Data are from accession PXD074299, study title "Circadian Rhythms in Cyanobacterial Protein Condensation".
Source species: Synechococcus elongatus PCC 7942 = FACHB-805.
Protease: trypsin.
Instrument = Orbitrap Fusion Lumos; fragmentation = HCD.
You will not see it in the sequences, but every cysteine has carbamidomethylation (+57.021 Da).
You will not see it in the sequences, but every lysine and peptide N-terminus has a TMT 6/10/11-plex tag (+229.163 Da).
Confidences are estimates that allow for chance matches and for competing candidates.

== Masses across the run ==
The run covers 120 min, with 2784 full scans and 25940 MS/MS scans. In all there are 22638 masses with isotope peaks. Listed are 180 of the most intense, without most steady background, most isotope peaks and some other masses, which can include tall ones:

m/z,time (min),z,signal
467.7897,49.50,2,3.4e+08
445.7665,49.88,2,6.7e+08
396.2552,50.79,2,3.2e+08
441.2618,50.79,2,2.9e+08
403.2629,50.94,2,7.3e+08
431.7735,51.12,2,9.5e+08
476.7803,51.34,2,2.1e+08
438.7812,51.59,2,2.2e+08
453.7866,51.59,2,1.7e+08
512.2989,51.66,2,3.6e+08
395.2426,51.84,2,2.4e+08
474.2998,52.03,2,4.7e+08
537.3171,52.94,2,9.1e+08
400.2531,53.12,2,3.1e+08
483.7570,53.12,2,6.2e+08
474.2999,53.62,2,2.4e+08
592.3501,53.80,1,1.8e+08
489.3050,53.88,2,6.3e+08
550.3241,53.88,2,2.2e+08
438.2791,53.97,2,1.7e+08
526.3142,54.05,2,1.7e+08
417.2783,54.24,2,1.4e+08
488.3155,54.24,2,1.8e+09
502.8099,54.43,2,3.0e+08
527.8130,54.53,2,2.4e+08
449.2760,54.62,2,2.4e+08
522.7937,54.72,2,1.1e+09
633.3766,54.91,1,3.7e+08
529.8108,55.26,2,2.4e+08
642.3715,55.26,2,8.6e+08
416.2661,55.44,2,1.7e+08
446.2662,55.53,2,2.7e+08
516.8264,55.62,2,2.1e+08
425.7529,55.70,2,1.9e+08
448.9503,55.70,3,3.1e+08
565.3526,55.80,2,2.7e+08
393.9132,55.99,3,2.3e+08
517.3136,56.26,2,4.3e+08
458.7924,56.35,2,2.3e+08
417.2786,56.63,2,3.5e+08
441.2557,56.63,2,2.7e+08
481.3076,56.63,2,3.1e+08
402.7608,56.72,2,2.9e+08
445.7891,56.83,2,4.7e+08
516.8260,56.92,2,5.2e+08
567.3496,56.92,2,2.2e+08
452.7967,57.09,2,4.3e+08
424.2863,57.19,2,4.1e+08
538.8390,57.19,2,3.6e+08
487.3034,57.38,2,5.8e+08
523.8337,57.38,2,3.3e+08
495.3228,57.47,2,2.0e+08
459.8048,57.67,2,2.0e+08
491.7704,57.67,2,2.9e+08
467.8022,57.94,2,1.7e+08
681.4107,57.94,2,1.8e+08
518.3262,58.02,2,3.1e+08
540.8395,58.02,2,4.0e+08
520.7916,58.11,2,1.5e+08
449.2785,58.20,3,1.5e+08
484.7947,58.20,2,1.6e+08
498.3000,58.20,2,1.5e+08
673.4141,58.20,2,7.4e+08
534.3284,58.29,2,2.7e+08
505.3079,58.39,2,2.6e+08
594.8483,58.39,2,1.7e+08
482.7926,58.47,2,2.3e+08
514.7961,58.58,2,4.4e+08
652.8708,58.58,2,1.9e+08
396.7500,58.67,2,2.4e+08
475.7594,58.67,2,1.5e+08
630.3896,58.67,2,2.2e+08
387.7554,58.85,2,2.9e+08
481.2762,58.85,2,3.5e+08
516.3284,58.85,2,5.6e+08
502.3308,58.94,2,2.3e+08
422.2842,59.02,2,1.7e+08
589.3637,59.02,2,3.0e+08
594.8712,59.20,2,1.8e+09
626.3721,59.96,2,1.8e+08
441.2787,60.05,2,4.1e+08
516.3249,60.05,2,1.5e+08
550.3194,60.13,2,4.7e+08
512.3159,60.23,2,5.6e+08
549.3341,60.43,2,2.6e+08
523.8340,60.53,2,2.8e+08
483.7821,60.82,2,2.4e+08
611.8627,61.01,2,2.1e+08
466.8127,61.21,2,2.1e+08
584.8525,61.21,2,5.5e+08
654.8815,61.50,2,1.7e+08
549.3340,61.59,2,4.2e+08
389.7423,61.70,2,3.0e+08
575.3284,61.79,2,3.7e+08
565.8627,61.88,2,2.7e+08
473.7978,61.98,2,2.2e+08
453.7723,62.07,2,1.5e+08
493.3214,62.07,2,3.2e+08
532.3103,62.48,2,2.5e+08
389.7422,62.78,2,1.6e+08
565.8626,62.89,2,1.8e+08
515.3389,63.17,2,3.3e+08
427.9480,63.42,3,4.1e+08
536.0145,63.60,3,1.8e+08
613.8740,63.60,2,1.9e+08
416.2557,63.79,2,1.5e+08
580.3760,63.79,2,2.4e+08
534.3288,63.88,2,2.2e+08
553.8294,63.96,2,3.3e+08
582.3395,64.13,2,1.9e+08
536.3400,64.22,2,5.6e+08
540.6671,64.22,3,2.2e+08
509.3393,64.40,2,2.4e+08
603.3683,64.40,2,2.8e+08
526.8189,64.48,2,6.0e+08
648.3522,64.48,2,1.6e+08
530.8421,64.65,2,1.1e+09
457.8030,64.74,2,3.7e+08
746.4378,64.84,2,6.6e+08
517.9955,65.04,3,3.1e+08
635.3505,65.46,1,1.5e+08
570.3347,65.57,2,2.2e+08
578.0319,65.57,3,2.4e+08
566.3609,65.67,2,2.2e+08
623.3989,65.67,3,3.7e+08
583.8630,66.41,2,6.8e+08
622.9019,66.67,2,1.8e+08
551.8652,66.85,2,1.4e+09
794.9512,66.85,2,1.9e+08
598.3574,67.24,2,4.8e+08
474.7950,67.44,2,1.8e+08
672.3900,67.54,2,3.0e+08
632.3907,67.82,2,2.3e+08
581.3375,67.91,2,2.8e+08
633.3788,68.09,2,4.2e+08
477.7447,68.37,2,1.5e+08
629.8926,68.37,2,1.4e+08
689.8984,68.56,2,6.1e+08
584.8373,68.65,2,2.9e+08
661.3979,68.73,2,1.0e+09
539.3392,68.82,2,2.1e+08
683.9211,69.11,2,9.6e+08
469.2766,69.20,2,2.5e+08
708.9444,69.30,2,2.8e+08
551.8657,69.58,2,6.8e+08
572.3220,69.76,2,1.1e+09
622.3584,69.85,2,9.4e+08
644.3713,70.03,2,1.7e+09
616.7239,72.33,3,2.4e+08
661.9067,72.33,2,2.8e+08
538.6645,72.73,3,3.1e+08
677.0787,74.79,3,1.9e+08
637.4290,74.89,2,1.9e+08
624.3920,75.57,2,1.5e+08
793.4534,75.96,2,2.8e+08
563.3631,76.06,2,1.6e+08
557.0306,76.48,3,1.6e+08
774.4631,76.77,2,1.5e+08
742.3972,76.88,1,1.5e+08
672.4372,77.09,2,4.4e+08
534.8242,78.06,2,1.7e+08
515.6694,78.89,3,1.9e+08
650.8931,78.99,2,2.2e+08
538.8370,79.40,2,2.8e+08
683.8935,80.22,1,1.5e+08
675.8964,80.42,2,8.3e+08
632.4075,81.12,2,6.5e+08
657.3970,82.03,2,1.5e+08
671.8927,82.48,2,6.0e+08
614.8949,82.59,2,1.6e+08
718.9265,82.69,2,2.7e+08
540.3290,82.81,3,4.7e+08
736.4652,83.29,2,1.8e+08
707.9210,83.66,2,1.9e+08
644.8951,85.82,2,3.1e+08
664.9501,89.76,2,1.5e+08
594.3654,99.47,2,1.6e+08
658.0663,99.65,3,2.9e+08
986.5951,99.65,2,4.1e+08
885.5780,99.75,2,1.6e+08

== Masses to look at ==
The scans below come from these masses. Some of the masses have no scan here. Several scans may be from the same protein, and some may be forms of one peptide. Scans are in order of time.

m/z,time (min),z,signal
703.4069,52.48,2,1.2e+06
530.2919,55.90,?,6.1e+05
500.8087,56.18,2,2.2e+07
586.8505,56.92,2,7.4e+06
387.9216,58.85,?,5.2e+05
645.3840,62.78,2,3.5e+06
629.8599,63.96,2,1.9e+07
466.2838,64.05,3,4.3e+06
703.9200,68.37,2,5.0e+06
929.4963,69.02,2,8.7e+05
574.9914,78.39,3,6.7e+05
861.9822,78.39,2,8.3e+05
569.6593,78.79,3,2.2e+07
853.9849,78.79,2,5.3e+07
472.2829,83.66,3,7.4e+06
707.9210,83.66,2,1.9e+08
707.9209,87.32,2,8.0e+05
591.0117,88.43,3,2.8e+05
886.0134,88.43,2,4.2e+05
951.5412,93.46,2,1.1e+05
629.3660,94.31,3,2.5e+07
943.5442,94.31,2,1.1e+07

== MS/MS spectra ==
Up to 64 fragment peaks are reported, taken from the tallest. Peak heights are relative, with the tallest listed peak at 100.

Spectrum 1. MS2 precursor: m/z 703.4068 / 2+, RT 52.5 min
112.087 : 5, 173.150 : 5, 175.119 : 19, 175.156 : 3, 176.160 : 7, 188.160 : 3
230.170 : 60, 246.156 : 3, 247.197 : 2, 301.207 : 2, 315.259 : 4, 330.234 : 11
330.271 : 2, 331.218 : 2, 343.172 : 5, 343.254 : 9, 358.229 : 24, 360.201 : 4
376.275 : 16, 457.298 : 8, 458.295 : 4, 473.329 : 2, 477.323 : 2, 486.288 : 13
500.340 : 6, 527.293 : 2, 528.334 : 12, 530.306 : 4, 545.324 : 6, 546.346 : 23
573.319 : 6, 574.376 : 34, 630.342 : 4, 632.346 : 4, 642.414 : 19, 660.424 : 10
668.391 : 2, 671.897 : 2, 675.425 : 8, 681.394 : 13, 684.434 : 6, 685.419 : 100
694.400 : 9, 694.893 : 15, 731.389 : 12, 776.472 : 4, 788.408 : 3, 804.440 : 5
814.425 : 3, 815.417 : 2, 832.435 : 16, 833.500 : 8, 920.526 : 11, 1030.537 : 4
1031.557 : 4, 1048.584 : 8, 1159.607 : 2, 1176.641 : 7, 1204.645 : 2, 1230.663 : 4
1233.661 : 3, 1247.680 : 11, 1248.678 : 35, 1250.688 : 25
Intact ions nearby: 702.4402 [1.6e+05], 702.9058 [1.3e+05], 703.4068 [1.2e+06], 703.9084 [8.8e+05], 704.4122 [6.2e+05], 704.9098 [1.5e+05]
ID: QQSGTTPTK, probability 99%
Marked peaks: 230.170 [intact tag], 330.234 [a1], 358.229 [b1], 376.275 [y1], 458.295 [a2], 477.323 [y2], 486.288 [b2], 545.324 [a3], 573.319 [b3], 574.376 [y3], 630.342 [b4], 675.425 [y4], 694.400 [precursor-H2O 2+], 694.893 [precursor-NH3 2+], 731.389 [b5], 776.472 [y5], 804.440 [a6], 814.425 [b6-H2O], 815.417 [b6-NH3], 832.435 [b6], 833.500 [y6], 920.526 [y7], 1030.537 [b8], 1031.557 [y8-NH3], 1048.584 [y8]

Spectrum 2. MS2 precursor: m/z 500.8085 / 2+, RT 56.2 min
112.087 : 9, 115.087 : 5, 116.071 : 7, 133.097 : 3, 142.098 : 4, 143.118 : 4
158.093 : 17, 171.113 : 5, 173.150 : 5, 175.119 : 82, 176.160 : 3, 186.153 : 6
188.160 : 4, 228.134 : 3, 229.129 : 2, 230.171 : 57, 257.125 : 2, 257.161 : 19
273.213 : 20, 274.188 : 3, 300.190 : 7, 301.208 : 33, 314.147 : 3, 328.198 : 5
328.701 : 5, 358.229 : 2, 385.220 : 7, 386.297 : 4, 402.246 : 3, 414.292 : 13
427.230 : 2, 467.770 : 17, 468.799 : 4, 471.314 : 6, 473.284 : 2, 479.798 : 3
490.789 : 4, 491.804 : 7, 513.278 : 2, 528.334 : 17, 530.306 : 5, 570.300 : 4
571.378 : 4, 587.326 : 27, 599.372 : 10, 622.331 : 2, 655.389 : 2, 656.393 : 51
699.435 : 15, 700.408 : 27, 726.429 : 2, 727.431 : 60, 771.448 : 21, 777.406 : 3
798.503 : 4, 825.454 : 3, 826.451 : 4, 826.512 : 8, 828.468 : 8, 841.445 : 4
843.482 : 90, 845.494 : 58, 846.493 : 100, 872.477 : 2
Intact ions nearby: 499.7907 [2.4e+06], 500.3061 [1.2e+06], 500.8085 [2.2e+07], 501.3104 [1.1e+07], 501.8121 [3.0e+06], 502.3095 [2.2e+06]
ID: ALGGAGAVR, probability 99%
Marked peaks: 112.087 [imm(R-NH3)], 143.118 [int LG-CO], 158.093 [y1-NH3], 171.113 [int LG], 175.119 [y1], 228.134 [int LGG], 230.171 [intact tag], 257.125 [int GAGA], 257.161 [y2-NH3], 273.213 [a1], 274.188 [y2], 301.208 [b1], 328.198 [y3-NH3], 385.220 [y4-NH3], 386.297 [a2], 402.246 [y4], 414.292 [b2], 471.314 [b3], 473.284 [y5], 491.804 [precursor-H2O 2+], 513.278 [y6-NH3], 528.334 [b4], 530.306 [y6], 570.300 [y7-NH3], 571.378 [a5], 587.326 [y7], 599.372 [b5], 656.393 [b6], 699.435 [a7], 700.408 [y8], 727.431 [b7]

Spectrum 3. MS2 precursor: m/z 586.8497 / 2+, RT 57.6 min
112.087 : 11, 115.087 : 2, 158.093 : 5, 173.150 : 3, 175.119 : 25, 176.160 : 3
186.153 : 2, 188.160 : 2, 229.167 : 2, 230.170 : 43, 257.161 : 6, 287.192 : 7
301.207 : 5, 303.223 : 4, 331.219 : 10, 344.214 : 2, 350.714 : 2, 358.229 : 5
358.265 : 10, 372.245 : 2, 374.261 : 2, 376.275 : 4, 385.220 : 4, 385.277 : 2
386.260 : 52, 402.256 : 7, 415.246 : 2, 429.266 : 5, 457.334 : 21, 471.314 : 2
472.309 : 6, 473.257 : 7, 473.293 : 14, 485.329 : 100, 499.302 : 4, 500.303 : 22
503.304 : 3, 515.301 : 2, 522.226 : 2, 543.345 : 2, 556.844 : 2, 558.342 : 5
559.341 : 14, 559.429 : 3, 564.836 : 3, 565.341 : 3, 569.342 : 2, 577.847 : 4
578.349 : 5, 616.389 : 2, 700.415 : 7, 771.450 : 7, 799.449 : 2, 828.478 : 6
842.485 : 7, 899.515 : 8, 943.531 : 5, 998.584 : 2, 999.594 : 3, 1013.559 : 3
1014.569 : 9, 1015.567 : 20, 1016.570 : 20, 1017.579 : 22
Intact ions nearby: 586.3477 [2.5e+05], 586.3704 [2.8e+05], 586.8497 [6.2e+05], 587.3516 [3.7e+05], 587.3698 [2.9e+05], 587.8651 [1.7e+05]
Compared with scan 2, the neutral mass is about 172.08 Da heavier. Recurring here: that scan's y1. Moved by the same mass: that scan's b1 to 473.293 (b3 here), b4 to 700.415 (b6 here), b5 to 771.450 (b7 here), b6 to 828.478 (b8 here), b7 to 899.515 (b9 here).
ID: TAALGGAGAVR, probability 99%
Marked peaks: 112.087 [imm(R-NH3)], 158.093 [y1-NH3], 175.119 [y1], 230.170 [intact tag], 257.161 [y2-NH3], 303.223 [a1], 331.219 [b1], 374.261 [a2], 385.220 [y4-NH3], 402.256 [b2], 473.293 [b3], 577.847 [precursor-H2O 2+], 578.349 [precursor-H2O 2+ isotope], 700.415 [b6], 771.450 [b7], 828.478 [b8], 842.485 [y10], 899.515 [b9], 998.584 [b10], 999.594 [b10 isotope]

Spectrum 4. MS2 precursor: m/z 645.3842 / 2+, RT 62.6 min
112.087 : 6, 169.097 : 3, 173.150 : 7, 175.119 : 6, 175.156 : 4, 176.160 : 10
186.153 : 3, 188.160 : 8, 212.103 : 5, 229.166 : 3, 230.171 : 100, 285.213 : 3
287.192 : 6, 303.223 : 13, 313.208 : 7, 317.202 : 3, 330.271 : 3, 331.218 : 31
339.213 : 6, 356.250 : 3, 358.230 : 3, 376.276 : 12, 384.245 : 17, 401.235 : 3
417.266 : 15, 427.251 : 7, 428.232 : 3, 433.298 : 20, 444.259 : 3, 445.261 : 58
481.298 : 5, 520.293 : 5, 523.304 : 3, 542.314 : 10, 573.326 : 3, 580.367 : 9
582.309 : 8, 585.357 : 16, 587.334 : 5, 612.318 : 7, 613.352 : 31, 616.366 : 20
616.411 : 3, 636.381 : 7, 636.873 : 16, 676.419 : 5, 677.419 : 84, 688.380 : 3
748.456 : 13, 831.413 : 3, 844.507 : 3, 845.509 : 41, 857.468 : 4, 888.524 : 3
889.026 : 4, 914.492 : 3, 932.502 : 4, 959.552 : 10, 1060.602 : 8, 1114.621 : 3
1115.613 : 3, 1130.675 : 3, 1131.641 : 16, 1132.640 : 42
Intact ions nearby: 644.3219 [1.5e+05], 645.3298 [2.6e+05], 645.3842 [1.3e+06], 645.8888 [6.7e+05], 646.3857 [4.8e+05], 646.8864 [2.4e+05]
ID: TNPAPFGK, probability 99%
Marked peaks: 169.097 [int PA], 212.103 [int NP], 230.171 [intact tag], 303.223 [a1], 331.218 [b1], 339.213 [y4 2+], 376.276 [y1], 417.266 [a2], 427.251 [b2-H2O], 428.232 [b2-NH3], 433.298 [y2], 445.261 [b2], 542.314 [b3], 580.367 [y3], 585.357 [a4], 613.352 [b4], 636.381 [precursor-H2O 2+], 636.873 [precursor-NH3 2+], 677.419 [y4], 748.456 [y5], 845.509 [y6], 857.468 [b6], 914.492 [b7], 959.552 [y7]

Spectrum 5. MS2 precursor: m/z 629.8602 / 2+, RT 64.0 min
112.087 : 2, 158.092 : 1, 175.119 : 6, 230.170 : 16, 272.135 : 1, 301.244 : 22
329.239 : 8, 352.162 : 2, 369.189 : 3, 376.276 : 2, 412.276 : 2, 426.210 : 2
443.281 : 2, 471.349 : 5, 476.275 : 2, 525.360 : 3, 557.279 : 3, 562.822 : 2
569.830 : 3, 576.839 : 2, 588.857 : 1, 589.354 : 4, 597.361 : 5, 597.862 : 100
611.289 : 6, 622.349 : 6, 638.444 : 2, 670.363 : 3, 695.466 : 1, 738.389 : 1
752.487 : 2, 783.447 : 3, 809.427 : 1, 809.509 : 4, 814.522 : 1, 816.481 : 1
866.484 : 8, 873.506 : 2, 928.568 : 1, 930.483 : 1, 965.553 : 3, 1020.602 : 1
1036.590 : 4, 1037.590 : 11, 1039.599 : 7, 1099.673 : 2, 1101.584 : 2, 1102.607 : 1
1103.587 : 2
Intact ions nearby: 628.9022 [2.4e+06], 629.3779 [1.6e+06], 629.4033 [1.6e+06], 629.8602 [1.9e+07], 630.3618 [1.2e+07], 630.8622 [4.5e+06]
ID: VM[+15.9949]ILGGGPNR, probability 99%
Marked peaks: 112.087 [imm(R-NH3)], 158.092 [y1-NH3], 175.119 [y1], 230.170 [intact tag], 272.135 [y2-NH3], 301.244 [a1], 329.239 [b1], 369.189 [y3-NH3], 412.276 [b2-CH4SO], 426.210 [y4-NH3], 476.275 [b2], 525.360 [b3-CH4SO], 557.279 [y6], 589.354 [b3], 597.862 [precursor-CH4SO 2+], 638.444 [b4-CH4SO], 670.363 [y7], 695.466 [b5-CH4SO], 752.487 [b6-CH4SO], 783.447 [y8], 809.509 [b7-CH4SO], 816.481 [b6], 866.484 [y9-CH4SO], 873.506 [b7], 930.483 [y9], 1020.602 [b9-CH4SO]

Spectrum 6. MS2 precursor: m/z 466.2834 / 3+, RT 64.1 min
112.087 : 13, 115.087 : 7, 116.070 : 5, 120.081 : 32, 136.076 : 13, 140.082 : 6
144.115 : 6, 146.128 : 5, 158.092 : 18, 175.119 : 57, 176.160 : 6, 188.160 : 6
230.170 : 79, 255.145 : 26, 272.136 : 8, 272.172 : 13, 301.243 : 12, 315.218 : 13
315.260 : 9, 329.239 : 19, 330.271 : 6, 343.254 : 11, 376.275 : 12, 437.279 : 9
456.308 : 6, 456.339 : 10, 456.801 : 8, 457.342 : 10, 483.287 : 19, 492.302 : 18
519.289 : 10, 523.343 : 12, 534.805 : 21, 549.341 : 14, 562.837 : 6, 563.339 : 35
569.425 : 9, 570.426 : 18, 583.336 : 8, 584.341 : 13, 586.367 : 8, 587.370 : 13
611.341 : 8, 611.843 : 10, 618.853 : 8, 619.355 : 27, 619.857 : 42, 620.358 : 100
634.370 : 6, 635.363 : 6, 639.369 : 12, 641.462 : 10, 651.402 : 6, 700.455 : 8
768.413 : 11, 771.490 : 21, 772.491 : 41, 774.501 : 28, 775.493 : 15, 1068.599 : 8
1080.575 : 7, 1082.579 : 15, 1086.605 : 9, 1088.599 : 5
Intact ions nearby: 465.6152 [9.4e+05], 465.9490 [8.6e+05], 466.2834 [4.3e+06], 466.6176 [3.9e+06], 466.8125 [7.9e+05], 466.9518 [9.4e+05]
ID: VYFEKPR, probability 99%
Marked peaks: 112.087 [imm(R-NH3)], 120.081 [imm(F)], 136.076 [imm(Y)], 158.092 [y1-NH3], 175.119 [y1], 230.170 [intact tag], 255.145 [y2-NH3], 272.172 [y2], 301.243 [a1], 315.218 [y3 2+], 329.239 [b1], 492.302 [b2], 534.805 [y6 2+], 563.339 [b5 2+], 634.370 [int FEK], 639.369 [b3], 768.413 [b4], 1068.599 [y6]

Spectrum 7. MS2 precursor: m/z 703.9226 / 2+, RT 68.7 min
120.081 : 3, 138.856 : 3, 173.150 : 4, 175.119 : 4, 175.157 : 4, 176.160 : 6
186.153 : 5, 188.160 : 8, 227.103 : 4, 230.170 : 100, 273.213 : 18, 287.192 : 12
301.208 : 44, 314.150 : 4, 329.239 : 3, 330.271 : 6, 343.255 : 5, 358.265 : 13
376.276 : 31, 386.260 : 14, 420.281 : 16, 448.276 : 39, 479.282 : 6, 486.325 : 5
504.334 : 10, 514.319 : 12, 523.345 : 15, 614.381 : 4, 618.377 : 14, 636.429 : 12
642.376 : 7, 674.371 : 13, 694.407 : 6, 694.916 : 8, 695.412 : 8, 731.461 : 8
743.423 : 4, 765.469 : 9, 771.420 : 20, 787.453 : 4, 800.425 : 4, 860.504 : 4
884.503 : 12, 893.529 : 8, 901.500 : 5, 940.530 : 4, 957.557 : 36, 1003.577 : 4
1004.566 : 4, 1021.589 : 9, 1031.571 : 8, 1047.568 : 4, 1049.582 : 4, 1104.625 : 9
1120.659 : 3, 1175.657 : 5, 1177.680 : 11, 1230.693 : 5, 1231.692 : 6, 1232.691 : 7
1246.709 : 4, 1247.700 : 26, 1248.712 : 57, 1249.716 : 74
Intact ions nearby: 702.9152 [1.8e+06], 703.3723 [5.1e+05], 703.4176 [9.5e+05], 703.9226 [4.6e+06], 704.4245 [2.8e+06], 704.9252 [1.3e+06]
ID: GVQQELFK, probability 99%
Marked peaks: 120.081 [imm(F)], 230.170 [intact tag], 287.192 [b1], 358.265 [a2], 376.276 [y1], 386.260 [b2], 486.325 [a3], 514.319 [b3], 523.345 [y2], 614.381 [a4], 636.429 [y3], 642.376 [b4], 694.916 [precursor-H2O 2+], 695.412 [precursor-NH3 2+], 743.423 [a5], 765.469 [y4], 771.420 [b5], 884.503 [b6], 893.529 [y5], 1003.577 [y6-H2O], 1004.566 [y6-NH3], 1021.589 [y6], 1031.571 [b7], 1120.659 [y7]

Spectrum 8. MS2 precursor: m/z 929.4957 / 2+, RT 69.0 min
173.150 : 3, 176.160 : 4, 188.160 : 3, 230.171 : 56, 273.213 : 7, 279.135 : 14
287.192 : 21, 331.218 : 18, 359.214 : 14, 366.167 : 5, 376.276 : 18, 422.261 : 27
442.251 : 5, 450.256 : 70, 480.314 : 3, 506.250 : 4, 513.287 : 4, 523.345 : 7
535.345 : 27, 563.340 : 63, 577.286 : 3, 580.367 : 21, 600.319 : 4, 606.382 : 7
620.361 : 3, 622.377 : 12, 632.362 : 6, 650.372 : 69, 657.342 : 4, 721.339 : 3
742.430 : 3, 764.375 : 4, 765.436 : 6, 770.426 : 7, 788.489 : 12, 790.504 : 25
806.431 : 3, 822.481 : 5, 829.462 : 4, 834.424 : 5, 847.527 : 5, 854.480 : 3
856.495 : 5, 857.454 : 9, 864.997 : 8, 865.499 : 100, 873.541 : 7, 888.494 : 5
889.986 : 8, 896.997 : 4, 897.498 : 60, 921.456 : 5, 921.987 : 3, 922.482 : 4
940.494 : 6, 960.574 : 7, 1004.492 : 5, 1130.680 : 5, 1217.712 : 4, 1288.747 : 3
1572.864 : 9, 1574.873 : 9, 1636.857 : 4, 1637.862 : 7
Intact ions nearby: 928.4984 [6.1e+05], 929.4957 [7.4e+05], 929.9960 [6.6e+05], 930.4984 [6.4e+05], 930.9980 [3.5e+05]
ID: EM[+15.9949]ASGLSM[+15.9949]PIGFK, probability 99%
Marked peaks: 230.171 [intact tag], 331.218 [a1], 359.214 [b1], 376.276 [y1], 442.251 [b2-CH4SO], 506.250 [b2], 513.287 [b3-CH4SO], 523.345 [y2], 563.340 [y3-NH3], 577.286 [b3], 580.367 [y3], 600.319 [b4-CH4SO], 657.342 [b5-CH4SO], 721.339 [b5], 770.426 [b6-CH4SO], 790.504 [y5], 806.431 [a6], 834.424 [b6], 857.454 [b7-CH4SO], 873.541 [y6-CH4SO], 897.498 [precursor-CH4SO 2+], 921.456 [b7], 960.574 [y7-CH4SO], 1004.492 [b8-CH4SO], 1130.680 [y9-CH4SO], 1217.712 [y10-CH4SO], 1288.747 [y11-CH4SO]

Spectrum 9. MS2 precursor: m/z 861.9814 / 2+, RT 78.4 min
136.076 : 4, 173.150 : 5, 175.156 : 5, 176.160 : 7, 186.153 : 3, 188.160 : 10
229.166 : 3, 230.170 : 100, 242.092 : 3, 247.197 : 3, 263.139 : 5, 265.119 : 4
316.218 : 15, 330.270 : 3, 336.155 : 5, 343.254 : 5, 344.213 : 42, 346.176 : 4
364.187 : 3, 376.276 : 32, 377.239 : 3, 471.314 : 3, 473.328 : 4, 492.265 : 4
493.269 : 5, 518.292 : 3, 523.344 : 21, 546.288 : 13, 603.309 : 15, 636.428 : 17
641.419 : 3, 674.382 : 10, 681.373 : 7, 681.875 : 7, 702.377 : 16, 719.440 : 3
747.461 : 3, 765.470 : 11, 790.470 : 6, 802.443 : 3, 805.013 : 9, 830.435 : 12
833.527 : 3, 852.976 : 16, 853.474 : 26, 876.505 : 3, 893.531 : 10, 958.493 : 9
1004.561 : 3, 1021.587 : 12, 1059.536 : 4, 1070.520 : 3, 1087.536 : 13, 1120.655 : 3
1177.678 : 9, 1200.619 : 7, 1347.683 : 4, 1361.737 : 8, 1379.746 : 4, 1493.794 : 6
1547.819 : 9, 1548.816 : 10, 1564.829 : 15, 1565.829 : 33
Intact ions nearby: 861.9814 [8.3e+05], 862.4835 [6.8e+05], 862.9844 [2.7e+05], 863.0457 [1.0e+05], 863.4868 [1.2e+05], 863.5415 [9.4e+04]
Against scan 7, this peptide measures about 316.12 Da heavier. Shared peaks include that scan's y1, y2, y3, y4, y5, y6 and y7. Shifted by that mass: scan 7's b1 to 603.309 (b3 here), b2 to 702.377 (b4 here), b3 to 830.435 (b5 here), b4 to 958.493 (b6 here), b5 to 1087.536 (b7 here).
ID: NW[+15.9949]GVQQELFK, probability 90%
Marked peaks: 230.170 [intact tag], 316.218 [a1], 344.213 [b1], 376.276 [y1], 518.292 [a2], 523.344 [y2], 546.288 [b2], 603.309 [b3], 636.428 [y3], 674.382 [a4], 681.373 [y9-H2O 2+], 681.875 [y9-H2O 2+ isotope], 702.377 [b4], 747.461 [y4-H2O], 765.470 [y4], 802.443 [a5], 830.435 [b5], 852.976 [precursor-H2O 2+], 853.474 [precursor-NH3 2+], 876.505 [y5-NH3], 893.531 [y5], 958.493 [b6], 1004.561 [y6-NH3], 1021.587 [y6], 1059.536 [a7], 1070.520 [b7-NH3], 1087.536 [b7], 1120.655 [y7], 1177.678 [y8], 1200.619 [b8], 1347.683 [b9], 1361.737 [y9-H2O], 1379.746 [y9]

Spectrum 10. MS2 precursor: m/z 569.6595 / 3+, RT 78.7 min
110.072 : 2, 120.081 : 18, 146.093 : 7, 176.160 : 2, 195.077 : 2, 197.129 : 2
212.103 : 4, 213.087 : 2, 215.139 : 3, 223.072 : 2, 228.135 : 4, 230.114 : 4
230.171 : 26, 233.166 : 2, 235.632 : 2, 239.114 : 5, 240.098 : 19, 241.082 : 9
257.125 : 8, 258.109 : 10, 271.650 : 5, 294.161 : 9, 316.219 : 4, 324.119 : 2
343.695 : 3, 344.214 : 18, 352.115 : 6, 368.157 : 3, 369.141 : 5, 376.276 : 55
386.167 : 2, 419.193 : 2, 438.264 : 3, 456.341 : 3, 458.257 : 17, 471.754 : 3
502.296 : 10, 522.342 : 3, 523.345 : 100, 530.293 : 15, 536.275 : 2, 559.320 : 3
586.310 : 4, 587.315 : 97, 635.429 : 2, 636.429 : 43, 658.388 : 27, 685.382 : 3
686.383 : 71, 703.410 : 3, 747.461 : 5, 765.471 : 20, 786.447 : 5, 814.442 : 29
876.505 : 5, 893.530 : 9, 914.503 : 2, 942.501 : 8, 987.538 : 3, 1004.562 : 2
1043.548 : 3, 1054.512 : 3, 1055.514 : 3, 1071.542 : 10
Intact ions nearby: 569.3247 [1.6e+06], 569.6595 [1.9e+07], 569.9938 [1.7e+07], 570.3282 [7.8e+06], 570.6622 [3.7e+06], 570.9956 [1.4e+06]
Relative to scan 9, the neutral mass is about 15.99 Da lighter. The peaks in common include that scan's b1, y1, y2, y3, y4 and y5. Shifted by that mass: that scan's b2 to 530.293, b3 to 587.315, b4 to 686.383, b5 to 814.442, b6 to 942.501.
ID: NWGVQQELFK, probability 99%
Marked peaks: 120.081 [imm(F)], 228.135 [int VQ], 230.114 [int QE-CO], 230.171 [intact tag], 240.098 [int QE-H2O], 257.125 [int QQ], 258.109 [int QE], 316.219 [a1], 344.214 [b1], 368.157 [int QQE-H2O], 376.276 [y1], 386.167 [int QQE], 438.264 [y5-H2O 2+], 502.296 [a2], 523.345 [y2], 530.293 [b2], 559.320 [a3], 587.315 [b3], 636.429 [y3], 658.388 [a4], 686.383 [b4], 747.461 [y4-H2O], 765.471 [y4], 786.447 [a5], 814.442 [b5], 876.505 [y5-NH3], 893.530 [y5], 914.503 [a6], 942.501 [b6], 1004.562 [y6-NH3], 1043.548 [a7], 1054.512 [b7-NH3], 1055.514 [b7-NH3 isotope], 1071.542 [b7]

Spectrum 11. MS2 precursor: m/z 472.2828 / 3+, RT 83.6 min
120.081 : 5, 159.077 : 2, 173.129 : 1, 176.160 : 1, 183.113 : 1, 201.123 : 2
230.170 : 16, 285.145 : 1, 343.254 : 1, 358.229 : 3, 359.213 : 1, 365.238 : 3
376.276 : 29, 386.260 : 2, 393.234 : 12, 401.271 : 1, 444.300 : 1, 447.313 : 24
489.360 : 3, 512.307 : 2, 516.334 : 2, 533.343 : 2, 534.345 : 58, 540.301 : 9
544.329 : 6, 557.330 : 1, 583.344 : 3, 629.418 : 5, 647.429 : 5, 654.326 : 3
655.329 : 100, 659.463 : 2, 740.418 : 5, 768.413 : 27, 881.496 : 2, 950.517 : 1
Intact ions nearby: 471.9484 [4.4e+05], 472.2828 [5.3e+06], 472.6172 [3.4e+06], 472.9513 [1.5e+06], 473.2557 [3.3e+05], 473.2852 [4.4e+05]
ID: YFDLLSAK, probability 99%
Marked peaks: 120.081 [imm(F)], 159.077 [int SA], 173.129 [int LS-CO], 183.113 [int LS-H2O], 201.123 [int LS], 230.170 [intact tag], 365.238 [a1], 376.276 [y1], 393.234 [b1], 447.313 [y2], 512.307 [a2], 516.334 [y3-H2O], 534.345 [y3], 540.301 [b2], 629.418 [y4-H2O], 647.429 [y4], 655.329 [b3], 740.418 [a4], 768.413 [b4], 881.496 [b5], 950.517 [b6-H2O]

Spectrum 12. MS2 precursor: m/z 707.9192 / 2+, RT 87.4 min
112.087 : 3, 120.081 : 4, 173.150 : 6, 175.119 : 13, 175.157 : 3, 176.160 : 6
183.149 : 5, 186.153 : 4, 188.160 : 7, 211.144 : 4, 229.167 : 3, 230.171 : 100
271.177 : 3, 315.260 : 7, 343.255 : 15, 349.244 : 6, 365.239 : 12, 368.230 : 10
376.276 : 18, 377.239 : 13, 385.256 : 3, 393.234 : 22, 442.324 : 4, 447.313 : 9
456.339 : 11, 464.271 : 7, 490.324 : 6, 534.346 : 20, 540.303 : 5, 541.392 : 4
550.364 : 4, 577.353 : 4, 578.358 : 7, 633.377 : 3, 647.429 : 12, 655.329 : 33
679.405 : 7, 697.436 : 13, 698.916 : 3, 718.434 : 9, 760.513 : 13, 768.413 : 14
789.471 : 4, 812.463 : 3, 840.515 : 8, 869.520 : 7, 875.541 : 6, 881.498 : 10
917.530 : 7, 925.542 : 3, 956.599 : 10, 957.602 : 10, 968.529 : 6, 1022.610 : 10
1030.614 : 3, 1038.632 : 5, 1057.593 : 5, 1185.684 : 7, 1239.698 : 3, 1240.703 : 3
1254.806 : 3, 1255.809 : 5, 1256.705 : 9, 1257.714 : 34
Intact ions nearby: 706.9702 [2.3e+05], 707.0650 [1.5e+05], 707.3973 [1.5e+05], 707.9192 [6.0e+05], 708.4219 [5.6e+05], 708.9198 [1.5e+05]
Same neutral mass as scan 11, in a different charge state, but 4 min later. Shared peaks include scan 11's b2, b3, b4, b5, y1, y2, y3 and y4.
ID: YFDLLSAK, probability 99%
Marked peaks: 120.081 [imm(F)], 230.171 [intact tag], 365.239 [a1], 376.276 [y1], 393.234 [b1], 447.313 [y2], 534.346 [y3], 540.303 [b2], 647.429 [y4], 655.329 [b3], 698.916 [precursor-H2O 2+], 760.513 [y5], 768.413 [b4], 875.541 [y6], 881.498 [b5], 968.529 [b6], 1022.610 [y7]
Likely also present: FLIDAQLPIR (2+), giving 175.119 [y1], 385.256 [y3], 490.324 [b2], 697.436 [y6], 718.434 [b4], 789.471 [b5], 812.463 [y7], 917.530 [b6], 925.542 [y8], 1030.614 [b7], 1038.632 [y9]

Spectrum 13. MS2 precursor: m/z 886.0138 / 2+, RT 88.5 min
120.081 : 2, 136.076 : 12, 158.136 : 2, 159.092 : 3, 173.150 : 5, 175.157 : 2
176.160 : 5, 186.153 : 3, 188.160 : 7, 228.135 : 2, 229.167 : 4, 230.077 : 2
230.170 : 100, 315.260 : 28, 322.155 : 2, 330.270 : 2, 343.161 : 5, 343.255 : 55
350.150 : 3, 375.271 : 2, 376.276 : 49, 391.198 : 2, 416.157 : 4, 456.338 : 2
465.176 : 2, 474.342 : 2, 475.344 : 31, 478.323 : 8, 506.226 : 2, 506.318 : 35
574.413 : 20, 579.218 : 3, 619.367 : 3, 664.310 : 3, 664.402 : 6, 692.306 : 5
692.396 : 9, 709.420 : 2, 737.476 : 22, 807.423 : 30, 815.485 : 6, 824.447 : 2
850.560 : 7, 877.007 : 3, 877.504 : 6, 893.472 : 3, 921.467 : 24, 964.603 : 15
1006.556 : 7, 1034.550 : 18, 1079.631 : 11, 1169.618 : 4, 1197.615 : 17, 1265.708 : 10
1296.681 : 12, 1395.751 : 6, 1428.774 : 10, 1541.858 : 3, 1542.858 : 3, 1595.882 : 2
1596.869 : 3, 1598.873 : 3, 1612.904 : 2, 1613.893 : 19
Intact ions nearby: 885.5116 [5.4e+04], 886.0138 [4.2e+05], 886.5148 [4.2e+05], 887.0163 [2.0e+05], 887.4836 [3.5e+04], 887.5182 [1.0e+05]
ID: LYWN[+0.9840]NLYVVK, probability 99%
Marked peaks: 136.076 [imm(Y)], 159.092 [imm(W)], 228.135 [int NL], 230.077 [int N[+0.9840]N], 230.170 [intact tag], 315.260 [a1], 322.155 [int YW-CO], 343.161 [int N[+0.9840]NL], 343.255 [b1], 350.150 [int YW], 376.276 [y1], 391.198 [int NLY], 416.157 [int WN[+0.9840]N], 465.176 [int YWN[+0.9840]], 475.344 [y2], 478.323 [a2], 506.226 [int N[+0.9840]NLY], 506.318 [b2], 574.413 [y3], 579.218 [int YWN[+0.9840]N], 664.402 [a3], 692.396 [b3], 737.476 [y4], 807.423 [b4], 850.560 [y5], 877.007 [precursor-H2O 2+], 877.504 [precursor-NH3 2+], 893.472 [a5], 921.467 [b5], 964.603 [y6], 1006.556 [a6], 1034.550 [b6], 1079.631 [y7], 1169.618 [a7], 1197.615 [b7], 1265.708 [y8], 1296.681 [b8], 1395.751 [b9], 1428.774 [y9]

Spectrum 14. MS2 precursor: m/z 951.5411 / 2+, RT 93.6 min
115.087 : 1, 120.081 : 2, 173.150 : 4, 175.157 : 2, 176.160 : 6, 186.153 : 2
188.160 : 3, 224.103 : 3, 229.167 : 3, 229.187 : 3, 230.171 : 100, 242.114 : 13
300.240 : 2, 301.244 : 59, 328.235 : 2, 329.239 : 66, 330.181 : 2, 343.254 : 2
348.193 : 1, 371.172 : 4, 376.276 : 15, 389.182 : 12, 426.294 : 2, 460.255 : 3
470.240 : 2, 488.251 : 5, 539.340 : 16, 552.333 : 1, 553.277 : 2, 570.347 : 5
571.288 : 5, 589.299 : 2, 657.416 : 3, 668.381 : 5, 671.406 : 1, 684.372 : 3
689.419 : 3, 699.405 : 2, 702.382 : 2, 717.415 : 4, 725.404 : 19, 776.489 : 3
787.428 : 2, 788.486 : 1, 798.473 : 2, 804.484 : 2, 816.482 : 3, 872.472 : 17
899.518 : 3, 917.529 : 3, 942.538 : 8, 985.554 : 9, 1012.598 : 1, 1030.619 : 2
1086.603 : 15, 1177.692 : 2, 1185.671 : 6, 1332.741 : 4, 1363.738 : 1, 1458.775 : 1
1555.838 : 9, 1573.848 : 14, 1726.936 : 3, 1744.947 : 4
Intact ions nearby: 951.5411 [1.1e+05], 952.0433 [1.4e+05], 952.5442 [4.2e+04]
ID: VP[+15.9949]QFVTLFGEYK, probability 50%; another sequence or form, probability 50%
Marked peaks: 120.081 [imm(F)], 230.171 [intact tag], 242.114 [int P[+15.9949]Q], 301.244 [a1], 329.239 [b1], 330.181 [int FVT-H2O], 348.193 [int FVT], 376.276 [y1], 389.182 [int P[+15.9949]QF], 488.251 [int P[+15.9949]QFV], 539.340 [y2], 552.333 [b3-H2O], 570.347 [b3], 589.299 [int P[+15.9949]QFVT], 668.381 [y3], 689.419 [a4], 699.405 [b4-H2O], 702.382 [int P[+15.9949]QFVTL], 717.415 [b4], 725.404 [y4], 787.428 [y11 2+], 788.486 [a5], 798.473 [b5-H2O], 816.482 [b5], 872.472 [y5], 899.518 [b6-H2O], 917.529 [b6], 942.538 [precursor-H2O 2+], 985.554 [y6], 1012.598 [b7-H2O], 1030.619 [b7], 1086.603 [y7], 1177.692 [b8], 1185.671 [y8], 1332.741 [y9], 1363.738 [b10], 1555.838 [y11-H2O], 1573.848 [y11]

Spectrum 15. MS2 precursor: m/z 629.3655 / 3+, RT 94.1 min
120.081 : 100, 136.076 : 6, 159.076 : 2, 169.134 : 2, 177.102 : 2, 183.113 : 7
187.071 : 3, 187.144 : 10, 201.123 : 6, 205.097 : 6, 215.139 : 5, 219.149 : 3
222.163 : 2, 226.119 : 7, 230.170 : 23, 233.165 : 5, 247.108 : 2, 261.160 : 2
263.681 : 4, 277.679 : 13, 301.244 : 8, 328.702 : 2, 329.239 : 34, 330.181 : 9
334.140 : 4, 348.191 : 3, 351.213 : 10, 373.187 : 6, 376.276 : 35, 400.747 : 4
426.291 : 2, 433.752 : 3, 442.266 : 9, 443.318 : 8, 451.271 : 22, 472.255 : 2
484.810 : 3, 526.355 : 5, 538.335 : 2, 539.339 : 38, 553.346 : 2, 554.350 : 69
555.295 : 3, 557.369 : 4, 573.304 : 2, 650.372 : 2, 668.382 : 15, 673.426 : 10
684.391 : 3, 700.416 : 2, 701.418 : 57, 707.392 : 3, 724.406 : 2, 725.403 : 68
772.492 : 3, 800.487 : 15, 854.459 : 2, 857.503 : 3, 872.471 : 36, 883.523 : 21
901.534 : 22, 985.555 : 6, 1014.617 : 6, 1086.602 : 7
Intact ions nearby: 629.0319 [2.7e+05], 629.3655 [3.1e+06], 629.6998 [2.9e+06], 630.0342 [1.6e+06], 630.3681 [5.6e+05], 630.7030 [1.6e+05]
ID: VPQFVTLFGEYK, probability 99%
Marked peaks: 120.081 [imm(F)], 136.076 [imm(Y)], 159.076 [int GE-CO], 177.102 [int FG-CO], 183.113 [int VT-H2O], 187.071 [int GE], 187.144 [int TL-CO], 201.123 [int VT], 205.097 [int FG], 215.139 [int TL], 226.119 [int PQ], 230.170 [intact tag], 233.165 [int LF-CO], 261.160 [int LF], 301.244 [a1], 329.239 [b1], 330.181 [int FVT-H2O], 334.140 [int FGE], 348.191 [int FVT], 373.187 [int PQF], 376.276 [y1], 426.291 [b2], 472.255 [int PQFV], 526.355 [a3], 539.339 [y2], 554.350 [b3], 573.304 [int PQFVT], 650.372 [y3-H2O], 668.382 [y3], 673.426 [a4], 684.391 [b4-NH3], 701.418 [b4], 707.392 [y4-H2O], 725.403 [y4], 772.492 [a5], 800.487 [b5], 854.459 [y5-H2O], 872.471 [y5], 883.523 [b6-H2O], 901.534 [b6], 985.555 [y6], 1014.617 [b7], 1086.602 [y7]

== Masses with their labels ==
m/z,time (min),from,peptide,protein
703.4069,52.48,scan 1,QQSGTTPTK,apcE
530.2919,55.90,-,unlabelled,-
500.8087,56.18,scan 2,ALGGAGAVR,apcE
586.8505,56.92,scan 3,TAALGGAGAVR,apcE
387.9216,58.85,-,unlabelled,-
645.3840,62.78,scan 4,TNPAPFGK,apcE
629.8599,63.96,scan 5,VM[+15.9949]ILGGGPNR,carB
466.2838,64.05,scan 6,VYFEKPR,Phospho-2-dehydro-3-deoxyheptonate aldolase (Q935X2)
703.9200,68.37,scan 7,GVQQELFK,apcE
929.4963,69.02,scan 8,EM[+15.9949]ASGLSM[+15.9949]PIGFK,Phospho-2-dehydro-3-deoxyheptonate aldolase (Q935X2)
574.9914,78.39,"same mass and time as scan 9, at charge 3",NW[+15.9949]GVQQELFK,apcE
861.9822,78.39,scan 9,NW[+15.9949]GVQQELFK,apcE
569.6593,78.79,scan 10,NWGVQQELFK,apcE
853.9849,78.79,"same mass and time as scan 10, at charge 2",NWGVQQELFK,apcE
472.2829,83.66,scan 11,YFDLLSAK,apcE
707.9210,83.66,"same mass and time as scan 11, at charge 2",YFDLLSAK,apcE
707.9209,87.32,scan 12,YFDLLSAK,apcE
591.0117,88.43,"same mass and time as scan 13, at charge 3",LYWN[+0.9840]NLYVVK,apcE
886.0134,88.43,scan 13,LYWN[+0.9840]NLYVVK,apcE
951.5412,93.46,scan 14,VP[+15.9949]QFVTLFGEYK (only a guess),"apcE, if the peptide is right"
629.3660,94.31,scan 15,VPQFVTLFGEYK,apcE
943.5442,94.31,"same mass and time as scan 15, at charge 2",VPQFVTLFGEYK,apcE

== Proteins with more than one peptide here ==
- Scans 1, 2, 3, 4, 7, 9, 10, 11, 12, 13 and 15: 9 peptides of Phycobiliprotein ApcE (apcE, P28035). These scans cover residues 127-137, 370-377, 416-425, 433-444, 477-484, 506-514 and 597-606 of its 705 residues. Scan 14 may belong here too.
- Scans 6 and 8: 2 peptides of Phospho-2-dehydro-3-deoxyheptonate aldolase (SEB0024, Q935X2). These scans cover residues 92-98 and 173-185 of its 354 residues.